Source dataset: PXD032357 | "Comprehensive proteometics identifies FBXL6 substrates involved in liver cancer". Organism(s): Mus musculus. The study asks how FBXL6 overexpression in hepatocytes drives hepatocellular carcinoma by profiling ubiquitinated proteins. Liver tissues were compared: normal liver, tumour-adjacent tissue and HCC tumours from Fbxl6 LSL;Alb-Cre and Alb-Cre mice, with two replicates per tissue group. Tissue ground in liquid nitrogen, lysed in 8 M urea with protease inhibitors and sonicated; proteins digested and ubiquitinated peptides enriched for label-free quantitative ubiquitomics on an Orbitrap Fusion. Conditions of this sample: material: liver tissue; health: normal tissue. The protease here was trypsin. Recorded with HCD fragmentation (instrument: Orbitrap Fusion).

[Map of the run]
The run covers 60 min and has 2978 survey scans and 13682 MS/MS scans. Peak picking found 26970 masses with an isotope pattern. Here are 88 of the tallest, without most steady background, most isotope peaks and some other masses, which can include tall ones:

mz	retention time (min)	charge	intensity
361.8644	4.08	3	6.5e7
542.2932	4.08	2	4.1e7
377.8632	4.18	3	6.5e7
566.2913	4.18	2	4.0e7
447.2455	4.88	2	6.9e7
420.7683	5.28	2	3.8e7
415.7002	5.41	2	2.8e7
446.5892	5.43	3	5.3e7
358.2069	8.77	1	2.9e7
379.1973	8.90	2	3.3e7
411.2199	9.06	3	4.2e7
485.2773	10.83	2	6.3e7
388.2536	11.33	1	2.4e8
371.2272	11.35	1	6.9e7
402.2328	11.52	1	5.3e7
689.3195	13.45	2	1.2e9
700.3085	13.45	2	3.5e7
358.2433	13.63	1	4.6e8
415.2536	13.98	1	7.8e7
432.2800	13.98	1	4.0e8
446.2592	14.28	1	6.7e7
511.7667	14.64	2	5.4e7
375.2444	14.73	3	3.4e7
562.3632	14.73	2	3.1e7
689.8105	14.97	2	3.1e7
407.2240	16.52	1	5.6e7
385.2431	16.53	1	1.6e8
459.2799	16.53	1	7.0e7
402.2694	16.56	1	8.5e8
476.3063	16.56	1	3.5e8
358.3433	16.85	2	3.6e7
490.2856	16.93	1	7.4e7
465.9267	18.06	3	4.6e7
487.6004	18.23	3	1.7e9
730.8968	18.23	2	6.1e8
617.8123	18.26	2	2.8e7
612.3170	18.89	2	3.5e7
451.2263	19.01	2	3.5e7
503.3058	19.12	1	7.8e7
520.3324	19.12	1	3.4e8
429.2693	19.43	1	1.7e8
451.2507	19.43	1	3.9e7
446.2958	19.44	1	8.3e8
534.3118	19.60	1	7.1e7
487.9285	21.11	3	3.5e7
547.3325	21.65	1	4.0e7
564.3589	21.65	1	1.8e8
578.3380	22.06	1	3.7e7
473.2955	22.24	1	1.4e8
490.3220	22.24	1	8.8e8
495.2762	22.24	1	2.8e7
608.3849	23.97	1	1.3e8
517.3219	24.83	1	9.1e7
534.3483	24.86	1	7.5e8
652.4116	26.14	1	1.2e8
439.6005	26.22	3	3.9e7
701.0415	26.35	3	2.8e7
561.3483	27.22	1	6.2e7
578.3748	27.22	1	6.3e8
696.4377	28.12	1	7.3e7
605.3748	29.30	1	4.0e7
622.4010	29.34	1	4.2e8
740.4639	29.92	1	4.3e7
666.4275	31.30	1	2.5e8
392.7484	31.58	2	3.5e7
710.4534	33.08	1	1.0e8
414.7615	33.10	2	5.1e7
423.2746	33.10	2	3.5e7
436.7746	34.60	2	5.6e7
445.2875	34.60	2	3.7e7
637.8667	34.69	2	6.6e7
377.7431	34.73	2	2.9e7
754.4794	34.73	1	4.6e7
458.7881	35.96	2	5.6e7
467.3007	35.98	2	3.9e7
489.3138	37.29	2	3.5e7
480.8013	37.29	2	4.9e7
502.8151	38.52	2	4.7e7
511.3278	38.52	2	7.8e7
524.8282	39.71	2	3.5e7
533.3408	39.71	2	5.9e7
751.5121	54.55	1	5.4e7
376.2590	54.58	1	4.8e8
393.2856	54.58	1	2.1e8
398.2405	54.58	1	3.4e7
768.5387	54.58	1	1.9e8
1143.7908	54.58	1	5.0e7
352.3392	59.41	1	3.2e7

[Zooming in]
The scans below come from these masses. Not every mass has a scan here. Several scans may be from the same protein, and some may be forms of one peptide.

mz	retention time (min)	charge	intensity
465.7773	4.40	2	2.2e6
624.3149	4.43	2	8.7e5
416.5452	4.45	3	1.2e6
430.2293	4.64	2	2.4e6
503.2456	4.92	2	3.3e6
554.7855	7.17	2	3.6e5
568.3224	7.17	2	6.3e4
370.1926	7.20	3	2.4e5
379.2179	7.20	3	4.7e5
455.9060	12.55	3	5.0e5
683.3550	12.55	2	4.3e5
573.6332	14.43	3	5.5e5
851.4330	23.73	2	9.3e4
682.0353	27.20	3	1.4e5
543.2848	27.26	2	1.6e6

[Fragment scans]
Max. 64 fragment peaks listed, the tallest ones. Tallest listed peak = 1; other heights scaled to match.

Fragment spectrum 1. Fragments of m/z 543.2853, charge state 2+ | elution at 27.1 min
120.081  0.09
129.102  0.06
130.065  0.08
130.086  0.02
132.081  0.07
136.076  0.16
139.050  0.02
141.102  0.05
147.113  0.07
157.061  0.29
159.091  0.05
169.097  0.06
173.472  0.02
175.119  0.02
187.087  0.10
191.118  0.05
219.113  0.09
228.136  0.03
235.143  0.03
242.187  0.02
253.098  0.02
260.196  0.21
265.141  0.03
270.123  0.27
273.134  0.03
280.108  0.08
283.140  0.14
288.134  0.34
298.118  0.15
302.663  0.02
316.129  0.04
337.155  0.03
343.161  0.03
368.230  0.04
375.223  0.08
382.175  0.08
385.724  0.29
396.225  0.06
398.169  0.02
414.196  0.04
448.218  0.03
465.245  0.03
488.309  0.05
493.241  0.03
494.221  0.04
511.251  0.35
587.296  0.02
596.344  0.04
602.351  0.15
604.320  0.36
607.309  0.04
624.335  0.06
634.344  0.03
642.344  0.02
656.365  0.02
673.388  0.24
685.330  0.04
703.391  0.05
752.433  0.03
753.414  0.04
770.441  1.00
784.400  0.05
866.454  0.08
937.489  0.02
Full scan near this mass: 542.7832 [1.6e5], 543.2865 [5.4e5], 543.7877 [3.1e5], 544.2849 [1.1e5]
Shortlist: {"EWPANLDLK": 0.99}
Source protein: Carbamoyl-phosphate synthase [ammonia], mitochondrial (Cps1, Q8C196)
Fragment ions:
129.10  y1-H2O+
130.09  y1-NH3+
141.10  int PA-CO
147.11  y1+
159.09  imm. W
169.10  int PA
228.14  int NL
242.19  y2-H2O+
260.20  y2+
283.14  int PAN
288.13  a2+
298.12  b2-H2O+
316.13  b2+
343.16  int NLD
375.22  y3+
385.72  y7++
396.23  int PANL
414.20  int ANLD
488.31  y4+
511.25  int PANLD
602.35  y5+
624.34  int PANLDL
656.37  y6-NH3+
673.39  y6+
752.43  y7-H2O+
753.41  y7-NH3+
770.44  y7+

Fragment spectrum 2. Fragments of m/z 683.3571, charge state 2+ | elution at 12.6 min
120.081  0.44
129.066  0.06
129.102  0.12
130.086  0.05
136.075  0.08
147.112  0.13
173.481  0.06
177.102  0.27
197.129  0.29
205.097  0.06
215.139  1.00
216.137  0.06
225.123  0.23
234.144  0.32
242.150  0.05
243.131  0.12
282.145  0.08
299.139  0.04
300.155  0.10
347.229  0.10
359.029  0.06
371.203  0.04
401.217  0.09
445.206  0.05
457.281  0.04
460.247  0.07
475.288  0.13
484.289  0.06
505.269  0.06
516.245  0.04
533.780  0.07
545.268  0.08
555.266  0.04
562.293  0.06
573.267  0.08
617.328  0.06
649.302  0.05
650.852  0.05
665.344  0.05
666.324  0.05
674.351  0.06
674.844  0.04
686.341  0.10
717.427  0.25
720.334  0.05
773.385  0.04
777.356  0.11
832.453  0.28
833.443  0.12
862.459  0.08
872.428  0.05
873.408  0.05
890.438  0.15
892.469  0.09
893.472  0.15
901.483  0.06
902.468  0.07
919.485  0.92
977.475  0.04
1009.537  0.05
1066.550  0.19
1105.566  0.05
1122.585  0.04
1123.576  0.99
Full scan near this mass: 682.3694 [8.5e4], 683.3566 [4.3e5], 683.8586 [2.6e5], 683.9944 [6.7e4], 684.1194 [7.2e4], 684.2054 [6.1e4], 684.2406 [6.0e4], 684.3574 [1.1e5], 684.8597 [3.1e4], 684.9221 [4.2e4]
Shortlist: {"EIGFSDK[GG]QISK": 0.99}
Source protein: Carbamoyl-phosphate synthase [ammonia], mitochondrial (Cps1, Q8C196)
Fragment ions:
120.08  imm. F
129.10  y1-H2O+
130.09  y1-NH3+
147.11  y1+
177.10  int GF-CO
205.10  int GF
215.14  a2+
216.14  y2-H2O+
225.12  b2-H2O+
234.14  y2+
242.15  int QI
243.13  b2+
282.15  b3-H2O+
300.16  b3+
347.23  y3+
371.20  int K[GG]Q
445.21  int SDK[GG]
457.28  y4-H2O+
460.25  y7++
475.29  y4+
484.29  int K[GG]QI
516.25  b5-H2O+
533.78  y8++
562.29  y9++
573.27  int SDK[GG]Q
674.35  parent-H2O++
674.84  parent-NH3++
717.43  y5+
832.45  y6+
873.41  b7-H2O+
901.48  y7-H2O+
902.47  y7-NH3+
919.49  y7+
1066.55  y8+
1105.57  y9-H2O+
1123.58  y9+

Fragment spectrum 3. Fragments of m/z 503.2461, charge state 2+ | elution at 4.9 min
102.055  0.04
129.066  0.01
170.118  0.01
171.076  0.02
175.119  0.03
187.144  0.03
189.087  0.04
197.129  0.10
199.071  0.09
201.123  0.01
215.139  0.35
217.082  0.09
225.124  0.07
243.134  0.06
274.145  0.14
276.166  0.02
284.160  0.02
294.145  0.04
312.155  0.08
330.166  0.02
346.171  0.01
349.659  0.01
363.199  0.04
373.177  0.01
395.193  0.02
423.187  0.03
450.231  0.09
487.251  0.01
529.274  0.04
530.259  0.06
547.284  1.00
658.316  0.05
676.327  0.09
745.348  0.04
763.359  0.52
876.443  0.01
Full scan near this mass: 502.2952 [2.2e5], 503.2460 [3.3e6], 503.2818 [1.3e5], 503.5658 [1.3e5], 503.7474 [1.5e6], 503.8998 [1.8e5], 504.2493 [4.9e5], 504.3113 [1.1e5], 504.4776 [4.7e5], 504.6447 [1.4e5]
Shortlist: {"ELSEPSSTR": 0.99}
Source protein: Carbamoyl-phosphate synthase [ammonia], mitochondrial (Cps1, Q8C196)
Fragment ions:
102.06  a1+
171.08  int ST-H2O
175.12  y1+
189.09  int ST
199.07  int SE-H2O
201.12  int LS
215.14  a2+
217.08  int SE
225.12  b2-H2O+
243.13  b2+
274.15  y5++
276.17  y2+
312.16  b3-H2O+
330.17  b3+
346.17  y3-NH3+
363.20  y3+
373.18  y7-H2O++
450.23  y4+
529.27  y5-H2O+
530.26  y5-NH3+
547.28  y5+
658.32  y6-H2O+
676.33  y6+
745.35  y7-H2O+
763.36  y7+
876.44  y8+

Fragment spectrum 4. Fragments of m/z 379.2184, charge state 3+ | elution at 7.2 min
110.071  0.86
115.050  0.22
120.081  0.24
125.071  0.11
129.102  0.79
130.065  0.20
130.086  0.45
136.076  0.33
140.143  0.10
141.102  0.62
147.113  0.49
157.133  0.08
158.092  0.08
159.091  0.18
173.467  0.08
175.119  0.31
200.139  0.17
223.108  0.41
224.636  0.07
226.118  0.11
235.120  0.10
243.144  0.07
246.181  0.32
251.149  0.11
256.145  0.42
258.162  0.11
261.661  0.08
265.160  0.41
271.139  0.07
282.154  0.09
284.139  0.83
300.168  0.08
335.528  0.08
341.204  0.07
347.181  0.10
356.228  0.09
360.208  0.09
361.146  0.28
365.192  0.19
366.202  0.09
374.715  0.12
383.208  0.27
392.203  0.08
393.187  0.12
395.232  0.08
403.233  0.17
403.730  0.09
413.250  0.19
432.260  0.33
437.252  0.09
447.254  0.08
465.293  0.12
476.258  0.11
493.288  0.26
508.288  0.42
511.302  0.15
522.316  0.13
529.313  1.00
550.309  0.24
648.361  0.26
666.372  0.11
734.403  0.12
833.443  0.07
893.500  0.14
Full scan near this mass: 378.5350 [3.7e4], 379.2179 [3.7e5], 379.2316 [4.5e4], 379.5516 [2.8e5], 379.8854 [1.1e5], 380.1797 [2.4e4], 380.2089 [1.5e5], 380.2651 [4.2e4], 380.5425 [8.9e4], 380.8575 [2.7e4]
Shortlist: {"K[GG]NIHPWVK": 0.99}
Source protein: Carbamoyl-phosphate synthase [ammonia], mitochondrial (Cps1, Q8C196)
Fragment ions:
110.07  imm. H
129.10  y1-H2O+
130.09  y1-NH3+
147.11  y1+
159.09  imm. W
246.18  y2+
265.16  y4++
365.19  int NIH
383.21  int PWV
432.26  y3+
447.25  y7++
511.30  y4-H2O+
529.31  y4+
666.37  y5+
893.50  y7+

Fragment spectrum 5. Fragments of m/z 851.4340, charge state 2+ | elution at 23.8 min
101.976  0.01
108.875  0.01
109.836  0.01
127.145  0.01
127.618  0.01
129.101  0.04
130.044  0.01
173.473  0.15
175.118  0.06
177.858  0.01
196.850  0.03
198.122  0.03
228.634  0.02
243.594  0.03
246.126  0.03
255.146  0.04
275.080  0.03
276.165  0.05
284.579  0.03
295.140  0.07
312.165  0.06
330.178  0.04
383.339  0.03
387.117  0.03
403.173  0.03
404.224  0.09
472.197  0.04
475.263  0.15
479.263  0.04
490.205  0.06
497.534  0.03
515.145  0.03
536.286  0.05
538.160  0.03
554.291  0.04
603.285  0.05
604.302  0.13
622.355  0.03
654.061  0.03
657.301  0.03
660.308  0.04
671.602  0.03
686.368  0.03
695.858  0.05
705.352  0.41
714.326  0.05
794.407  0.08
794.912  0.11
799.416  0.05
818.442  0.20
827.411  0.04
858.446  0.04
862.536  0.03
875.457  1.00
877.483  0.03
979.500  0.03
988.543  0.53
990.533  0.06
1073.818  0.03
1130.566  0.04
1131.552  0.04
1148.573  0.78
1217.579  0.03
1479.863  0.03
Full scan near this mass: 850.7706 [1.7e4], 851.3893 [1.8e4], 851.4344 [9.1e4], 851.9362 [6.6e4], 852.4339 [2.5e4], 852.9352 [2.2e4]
Shortlist: {"[Gln->pyro-Glu]-QISK[GG]C[Carbamidomethyl]LGLTEAQTR": 0.99}
Source protein: Carbamoyl-phosphate synthase [ammonia], mitochondrial (Cps1, Q8C196)
Fragment ions:
175.12  y1+
276.17  y2+
312.17  int SK[GG]-H2O
330.18  int SK[GG]
403.17  int K[GG]C[Carbamidomethyl]
404.22  y3+
472.20  int SK[GG]C[Carbamidomethyl]-H2O
475.26  y4+
490.21  int SK[GG]C[Carbamidomethyl]
536.29  b4-H2O+
554.29  b4+
604.30  y5+
695.86  y11++
705.35  y6+
714.33  b5+
799.42  a6+
818.44  y7+
827.41  b6+
858.45  y8-NH3+
875.46  y8+
979.50  b8-H2O+
988.54  y9+
1130.57  y10-H2O+
1131.55  y10-NH3+
1148.57  y10+

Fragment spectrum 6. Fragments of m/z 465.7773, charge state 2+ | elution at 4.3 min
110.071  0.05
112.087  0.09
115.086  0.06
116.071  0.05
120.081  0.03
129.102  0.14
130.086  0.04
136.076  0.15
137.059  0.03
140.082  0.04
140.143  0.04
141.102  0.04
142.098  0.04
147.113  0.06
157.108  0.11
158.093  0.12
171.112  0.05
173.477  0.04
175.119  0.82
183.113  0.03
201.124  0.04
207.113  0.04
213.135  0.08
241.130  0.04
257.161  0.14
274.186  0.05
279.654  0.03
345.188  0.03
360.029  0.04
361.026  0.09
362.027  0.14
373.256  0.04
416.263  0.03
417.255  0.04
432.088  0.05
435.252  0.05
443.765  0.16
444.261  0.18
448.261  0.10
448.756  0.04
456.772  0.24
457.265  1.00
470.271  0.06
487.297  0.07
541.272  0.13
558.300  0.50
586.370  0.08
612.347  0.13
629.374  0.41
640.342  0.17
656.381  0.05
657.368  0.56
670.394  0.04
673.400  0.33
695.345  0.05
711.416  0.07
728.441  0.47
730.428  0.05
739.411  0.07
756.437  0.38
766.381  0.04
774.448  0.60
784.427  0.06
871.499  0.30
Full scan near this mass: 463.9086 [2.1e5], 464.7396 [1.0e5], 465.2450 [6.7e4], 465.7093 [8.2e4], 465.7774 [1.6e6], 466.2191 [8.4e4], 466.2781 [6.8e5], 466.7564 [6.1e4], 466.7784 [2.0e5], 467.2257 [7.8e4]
Shortlist: {"RTSVNVVR": 0.99}
Source protein: Carbamoyl-phosphate synthase [ammonia], mitochondrial (Cps1, Q8C196)
Fragment ions:
112.09  imm. R-NH3
157.11  y1-H2O+
158.09  y1-NH3+
175.12  y1+
241.13  b2-NH3+
257.16  y2-NH3+
274.19  y2+
279.65  b5++
345.19  b3+
373.26  y3+
416.26  a4+
444.26  b4+
456.77  parent-H2O++
457.27  parent-NH3++
470.27  y4-NH3+
487.30  y4+
541.27  b5-NH3+
558.30  b5+
586.37  y5+
629.37  a6+
640.34  b6-NH3+
657.37  b6+
673.40  y6+
728.44  a7+
739.41  b7-NH3+
756.44  b7+
774.45  y7+

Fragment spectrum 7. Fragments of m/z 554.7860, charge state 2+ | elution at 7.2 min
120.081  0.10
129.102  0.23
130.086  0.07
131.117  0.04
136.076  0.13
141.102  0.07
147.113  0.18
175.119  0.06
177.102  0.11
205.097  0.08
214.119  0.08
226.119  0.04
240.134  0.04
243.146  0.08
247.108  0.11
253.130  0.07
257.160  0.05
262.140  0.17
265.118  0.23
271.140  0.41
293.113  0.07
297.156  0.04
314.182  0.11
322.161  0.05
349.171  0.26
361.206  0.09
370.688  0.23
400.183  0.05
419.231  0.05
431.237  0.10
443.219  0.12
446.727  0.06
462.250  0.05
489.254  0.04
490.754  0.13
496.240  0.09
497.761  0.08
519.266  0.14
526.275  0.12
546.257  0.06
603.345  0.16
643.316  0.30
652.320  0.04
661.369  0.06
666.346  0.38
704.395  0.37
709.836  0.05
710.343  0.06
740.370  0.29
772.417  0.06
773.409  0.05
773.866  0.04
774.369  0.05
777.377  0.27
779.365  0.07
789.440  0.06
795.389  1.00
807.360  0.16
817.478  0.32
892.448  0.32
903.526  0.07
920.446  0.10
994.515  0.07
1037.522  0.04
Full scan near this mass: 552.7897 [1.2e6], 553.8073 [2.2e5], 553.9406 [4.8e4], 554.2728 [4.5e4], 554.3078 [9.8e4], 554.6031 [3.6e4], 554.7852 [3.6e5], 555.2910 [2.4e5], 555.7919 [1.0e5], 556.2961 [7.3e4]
Shortlist: {"AK[GG]EIGFSDK": 0.99}
Source protein: Carbamoyl-phosphate synthase [ammonia], mitochondrial (Cps1, Q8C196)
Fragment ions:
120.08  imm. F
129.10  y1-H2O+
130.09  y1-NH3+
147.11  y1+
262.14  y2+
297.16  b2-NH3+
314.18  b2+
349.17  y3+
496.24  y4+
519.27  y8++
666.35  y6+
777.38  y7-H2O+
795.39  y7+
1037.52  y8+

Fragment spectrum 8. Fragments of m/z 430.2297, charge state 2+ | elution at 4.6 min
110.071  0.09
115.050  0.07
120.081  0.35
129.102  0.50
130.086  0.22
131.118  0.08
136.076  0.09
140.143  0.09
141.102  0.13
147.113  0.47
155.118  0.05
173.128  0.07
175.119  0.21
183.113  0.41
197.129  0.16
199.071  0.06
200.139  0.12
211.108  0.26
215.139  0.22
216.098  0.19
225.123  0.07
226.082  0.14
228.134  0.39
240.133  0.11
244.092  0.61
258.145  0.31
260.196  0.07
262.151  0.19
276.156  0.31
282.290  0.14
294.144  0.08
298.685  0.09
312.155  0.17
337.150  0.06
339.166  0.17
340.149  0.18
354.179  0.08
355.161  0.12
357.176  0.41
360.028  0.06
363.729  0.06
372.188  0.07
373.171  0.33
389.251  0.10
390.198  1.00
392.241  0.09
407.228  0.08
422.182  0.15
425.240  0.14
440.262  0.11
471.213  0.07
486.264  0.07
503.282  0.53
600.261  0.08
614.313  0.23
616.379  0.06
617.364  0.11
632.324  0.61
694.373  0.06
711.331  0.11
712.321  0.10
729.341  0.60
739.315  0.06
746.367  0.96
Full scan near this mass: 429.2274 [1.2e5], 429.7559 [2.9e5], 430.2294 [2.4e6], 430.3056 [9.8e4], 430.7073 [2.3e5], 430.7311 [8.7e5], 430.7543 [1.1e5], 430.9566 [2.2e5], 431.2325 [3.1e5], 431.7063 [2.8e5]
Shortlist: {"LNEINEK": 0.95}
Source protein: Carbamoyl-phosphate synthase [ammonia], mitochondrial (Cps1, Q8C196)
Fragment ions:
129.10  y1-H2O+
130.09  y1-NH3+
147.11  y1+
200.14  a2+
211.11  b2-NH3+
216.10  int NE-CO
226.08  int NE-H2O
228.13  b2+
244.09  int NE
258.15  y2-H2O+
276.16  y2+
339.17  b3-H2O+
340.15  b3-NH3+
357.18  b3+
372.19  y3-H2O+
373.17  y3-NH3+
390.20  y3+
503.28  y4+
614.31  y5-H2O+
632.32  y5+
729.34  y6-NH3+
746.37  y6+

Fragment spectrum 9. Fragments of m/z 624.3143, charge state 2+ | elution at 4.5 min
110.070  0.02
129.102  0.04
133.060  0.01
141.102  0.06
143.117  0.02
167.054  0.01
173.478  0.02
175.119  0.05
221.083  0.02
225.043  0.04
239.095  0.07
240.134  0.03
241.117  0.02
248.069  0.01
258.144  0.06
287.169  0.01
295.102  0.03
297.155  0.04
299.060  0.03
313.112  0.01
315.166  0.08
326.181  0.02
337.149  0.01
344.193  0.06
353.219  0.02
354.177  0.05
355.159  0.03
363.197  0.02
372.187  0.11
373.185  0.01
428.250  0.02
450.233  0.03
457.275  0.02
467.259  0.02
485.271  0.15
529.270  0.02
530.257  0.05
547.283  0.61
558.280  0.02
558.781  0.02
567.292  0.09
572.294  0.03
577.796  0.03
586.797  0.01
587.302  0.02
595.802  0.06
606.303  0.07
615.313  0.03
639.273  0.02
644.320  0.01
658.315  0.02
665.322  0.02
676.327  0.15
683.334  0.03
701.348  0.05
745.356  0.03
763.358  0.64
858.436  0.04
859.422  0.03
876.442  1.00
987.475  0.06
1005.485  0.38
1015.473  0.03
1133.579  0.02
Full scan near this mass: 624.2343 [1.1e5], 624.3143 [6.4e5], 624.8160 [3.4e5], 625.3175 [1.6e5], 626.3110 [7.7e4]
Relative to scan 3, the neutral mass is about 242.14 Da heavier. Shared peaks include that scan's y1+, y3+, y4+, y5+, y6+, y7+ and y8+. Shifted by that mass: scan 3's b2+ to 485.27 (b3+ here).
Shortlist: {"K[GG]ELSEPSSTR": 0.99}
Source protein: Carbamoyl-phosphate synthase [ammonia], mitochondrial (Cps1, Q8C196)
Fragment ions:
175.12  y1+
344.19  a2+
354.18  b2-H2O+
355.16  b2-NH3+
363.20  y3+
372.19  b2+
450.23  y4+
457.28  a3+
467.26  b3-H2O+
485.27  b3+
529.27  y5-H2O+
530.26  y5-NH3+
547.28  y5+
615.31  parent-H2O++
658.32  y6-H2O+
676.33  y6+
683.33  b5-H2O+
701.35  b5+
763.36  y7+
858.44  y8-H2O+
859.42  y8-NH3+
876.44  y8+
987.48  y9-H2O+
1005.49  y9+

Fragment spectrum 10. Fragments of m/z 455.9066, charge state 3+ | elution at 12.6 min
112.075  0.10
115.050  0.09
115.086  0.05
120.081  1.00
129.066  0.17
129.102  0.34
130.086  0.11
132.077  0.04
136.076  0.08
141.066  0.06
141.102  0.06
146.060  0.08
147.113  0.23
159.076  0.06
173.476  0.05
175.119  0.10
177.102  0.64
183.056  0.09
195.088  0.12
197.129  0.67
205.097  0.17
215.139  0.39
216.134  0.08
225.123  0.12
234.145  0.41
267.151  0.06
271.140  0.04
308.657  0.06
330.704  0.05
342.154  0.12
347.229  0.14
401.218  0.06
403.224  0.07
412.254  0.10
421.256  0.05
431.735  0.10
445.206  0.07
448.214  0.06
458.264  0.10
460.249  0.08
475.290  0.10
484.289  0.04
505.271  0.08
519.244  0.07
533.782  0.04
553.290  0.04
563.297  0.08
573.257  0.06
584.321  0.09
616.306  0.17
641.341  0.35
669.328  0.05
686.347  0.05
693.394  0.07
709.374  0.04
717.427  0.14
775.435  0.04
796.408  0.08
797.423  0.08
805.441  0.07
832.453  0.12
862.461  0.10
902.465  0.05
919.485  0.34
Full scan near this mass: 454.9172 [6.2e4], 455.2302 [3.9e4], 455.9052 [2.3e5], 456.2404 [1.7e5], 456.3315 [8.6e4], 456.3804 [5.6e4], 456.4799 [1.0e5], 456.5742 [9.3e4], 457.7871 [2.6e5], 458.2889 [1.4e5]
Same neutral mass as scan 2, at another charge and at about the same time. Shared peaks include that scan's y2+, y3+, y4+, y5+, y6+, y7+, y7++ and y8++.
Shortlist: {"EIGFSDK[GG]QISK": 0.99}
Source protein: Carbamoyl-phosphate synthase [ammonia], mitochondrial (Cps1, Q8C196)
Fragment ions:
120.08  imm. F
129.10  y1-H2O+
130.09  y1-NH3+
147.11  y1+
215.14  a2+
216.13  y2-H2O+
225.12  b2-H2O+
234.15  y2+
347.23  y3+
445.21  int SDK[GG]
458.26  y4-NH3+
460.25  y7++
475.29  y4+
484.29  int K[GG]QI
533.78  y8++
553.29  y9-H2O++
717.43  y5+
832.45  y6+
902.47  y7-NH3+
919.49  y7+

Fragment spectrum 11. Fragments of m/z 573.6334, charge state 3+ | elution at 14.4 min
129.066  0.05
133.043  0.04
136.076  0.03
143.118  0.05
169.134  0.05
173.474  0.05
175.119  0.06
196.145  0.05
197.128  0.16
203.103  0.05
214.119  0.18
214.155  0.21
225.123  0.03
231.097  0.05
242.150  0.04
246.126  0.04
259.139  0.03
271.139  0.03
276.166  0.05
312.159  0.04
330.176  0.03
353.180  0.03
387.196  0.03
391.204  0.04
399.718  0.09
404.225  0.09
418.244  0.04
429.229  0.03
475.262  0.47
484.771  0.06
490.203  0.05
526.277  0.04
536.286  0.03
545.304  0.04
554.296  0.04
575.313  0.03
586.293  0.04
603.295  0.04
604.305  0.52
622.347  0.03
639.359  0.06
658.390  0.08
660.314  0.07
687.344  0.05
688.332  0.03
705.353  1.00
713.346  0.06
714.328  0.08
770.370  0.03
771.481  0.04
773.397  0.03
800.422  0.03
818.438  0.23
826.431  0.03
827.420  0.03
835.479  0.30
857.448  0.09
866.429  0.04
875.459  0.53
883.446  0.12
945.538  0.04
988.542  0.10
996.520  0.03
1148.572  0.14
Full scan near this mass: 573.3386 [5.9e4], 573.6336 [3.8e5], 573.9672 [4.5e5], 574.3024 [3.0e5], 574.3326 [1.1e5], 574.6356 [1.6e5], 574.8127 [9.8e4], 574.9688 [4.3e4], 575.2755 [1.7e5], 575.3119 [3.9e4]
Compared with scan 5, the neutral mass is about 17.02 Da heavier. The peaks in common include scan 5's y3+, y4+, y5+, y6+, y7+, y8+, y9+ and y10+.
Shortlist: {"QISK[GG]C[Carbamidomethyl]LGLTEAQTR": 0.99}
Source protein: Carbamoyl-phosphate synthase [ammonia], mitochondrial (Cps1, Q8C196)
Fragment ions:
133.04  imm. C(cam)
175.12  y1+
203.10  int TE-CO
214.16  a2+
225.12  b2-NH3+
231.10  int TE
242.15  b2+
259.14  y2-NH3+
276.17  y2+
312.16  b3-NH3+
330.18  int SK[GG]
353.18  y6++
387.20  y3-NH3+
404.23  y3+
429.23  y8-H2O++
475.26  y4+
554.30  b4-NH3+
586.29  y5-H2O+
603.30  int ISK[GG]C[Carbamidomethyl]
604.31  y5+
687.34  y6-H2O+
688.33  y6-NH3+
705.35  y6+
713.35  b5-H2O+
714.33  b5-NH3+
800.42  y7-H2O+
818.44  y7+
826.43  b6-H2O+
857.45  y8-H2O+
875.46  y8+
883.45  b7-H2O+
988.54  y9+
996.52  b8-H2O+
1148.57  y10+

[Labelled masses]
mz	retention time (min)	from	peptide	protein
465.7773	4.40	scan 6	RTSVNVVR	Cps1
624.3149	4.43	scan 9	K[GG]ELSEPSSTR	Cps1
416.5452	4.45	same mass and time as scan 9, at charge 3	K[GG]ELSEPSSTR	Cps1
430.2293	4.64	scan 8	LNEINEK	Cps1
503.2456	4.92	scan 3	ELSEPSSTR	Cps1
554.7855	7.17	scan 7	AK[GG]EIGFSDK	Cps1
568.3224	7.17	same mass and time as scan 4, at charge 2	K[GG]NIHPWVK	Cps1
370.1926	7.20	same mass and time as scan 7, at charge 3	AK[GG]EIGFSDK	Cps1
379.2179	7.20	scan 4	K[GG]NIHPWVK	Cps1
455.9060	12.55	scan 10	EIGFSDK[GG]QISK	Cps1
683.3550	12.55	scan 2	EIGFSDK[GG]QISK	Cps1
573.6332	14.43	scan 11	QISK[GG]C[Carbamidomethyl]LGLTEAQTR	Cps1
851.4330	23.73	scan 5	[Gln->pyro-Glu]-QISK[GG]C[Carbamidomethyl]LGLTEAQTR	Cps1
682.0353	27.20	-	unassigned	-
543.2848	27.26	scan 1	EWPANLDLK	Cps1

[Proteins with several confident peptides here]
- Scans 1, 2, 3, 4, 5, 6, 7, 8, 9, 10 and 11: 9 peptides of Carbamoyl-phosphate synthase [ammonia], mitochondrial (Cps1, Q8C196). These scans cover residues 554-560, 682-689, 832-850, 907-929 and 935-942 of its 1500 residues.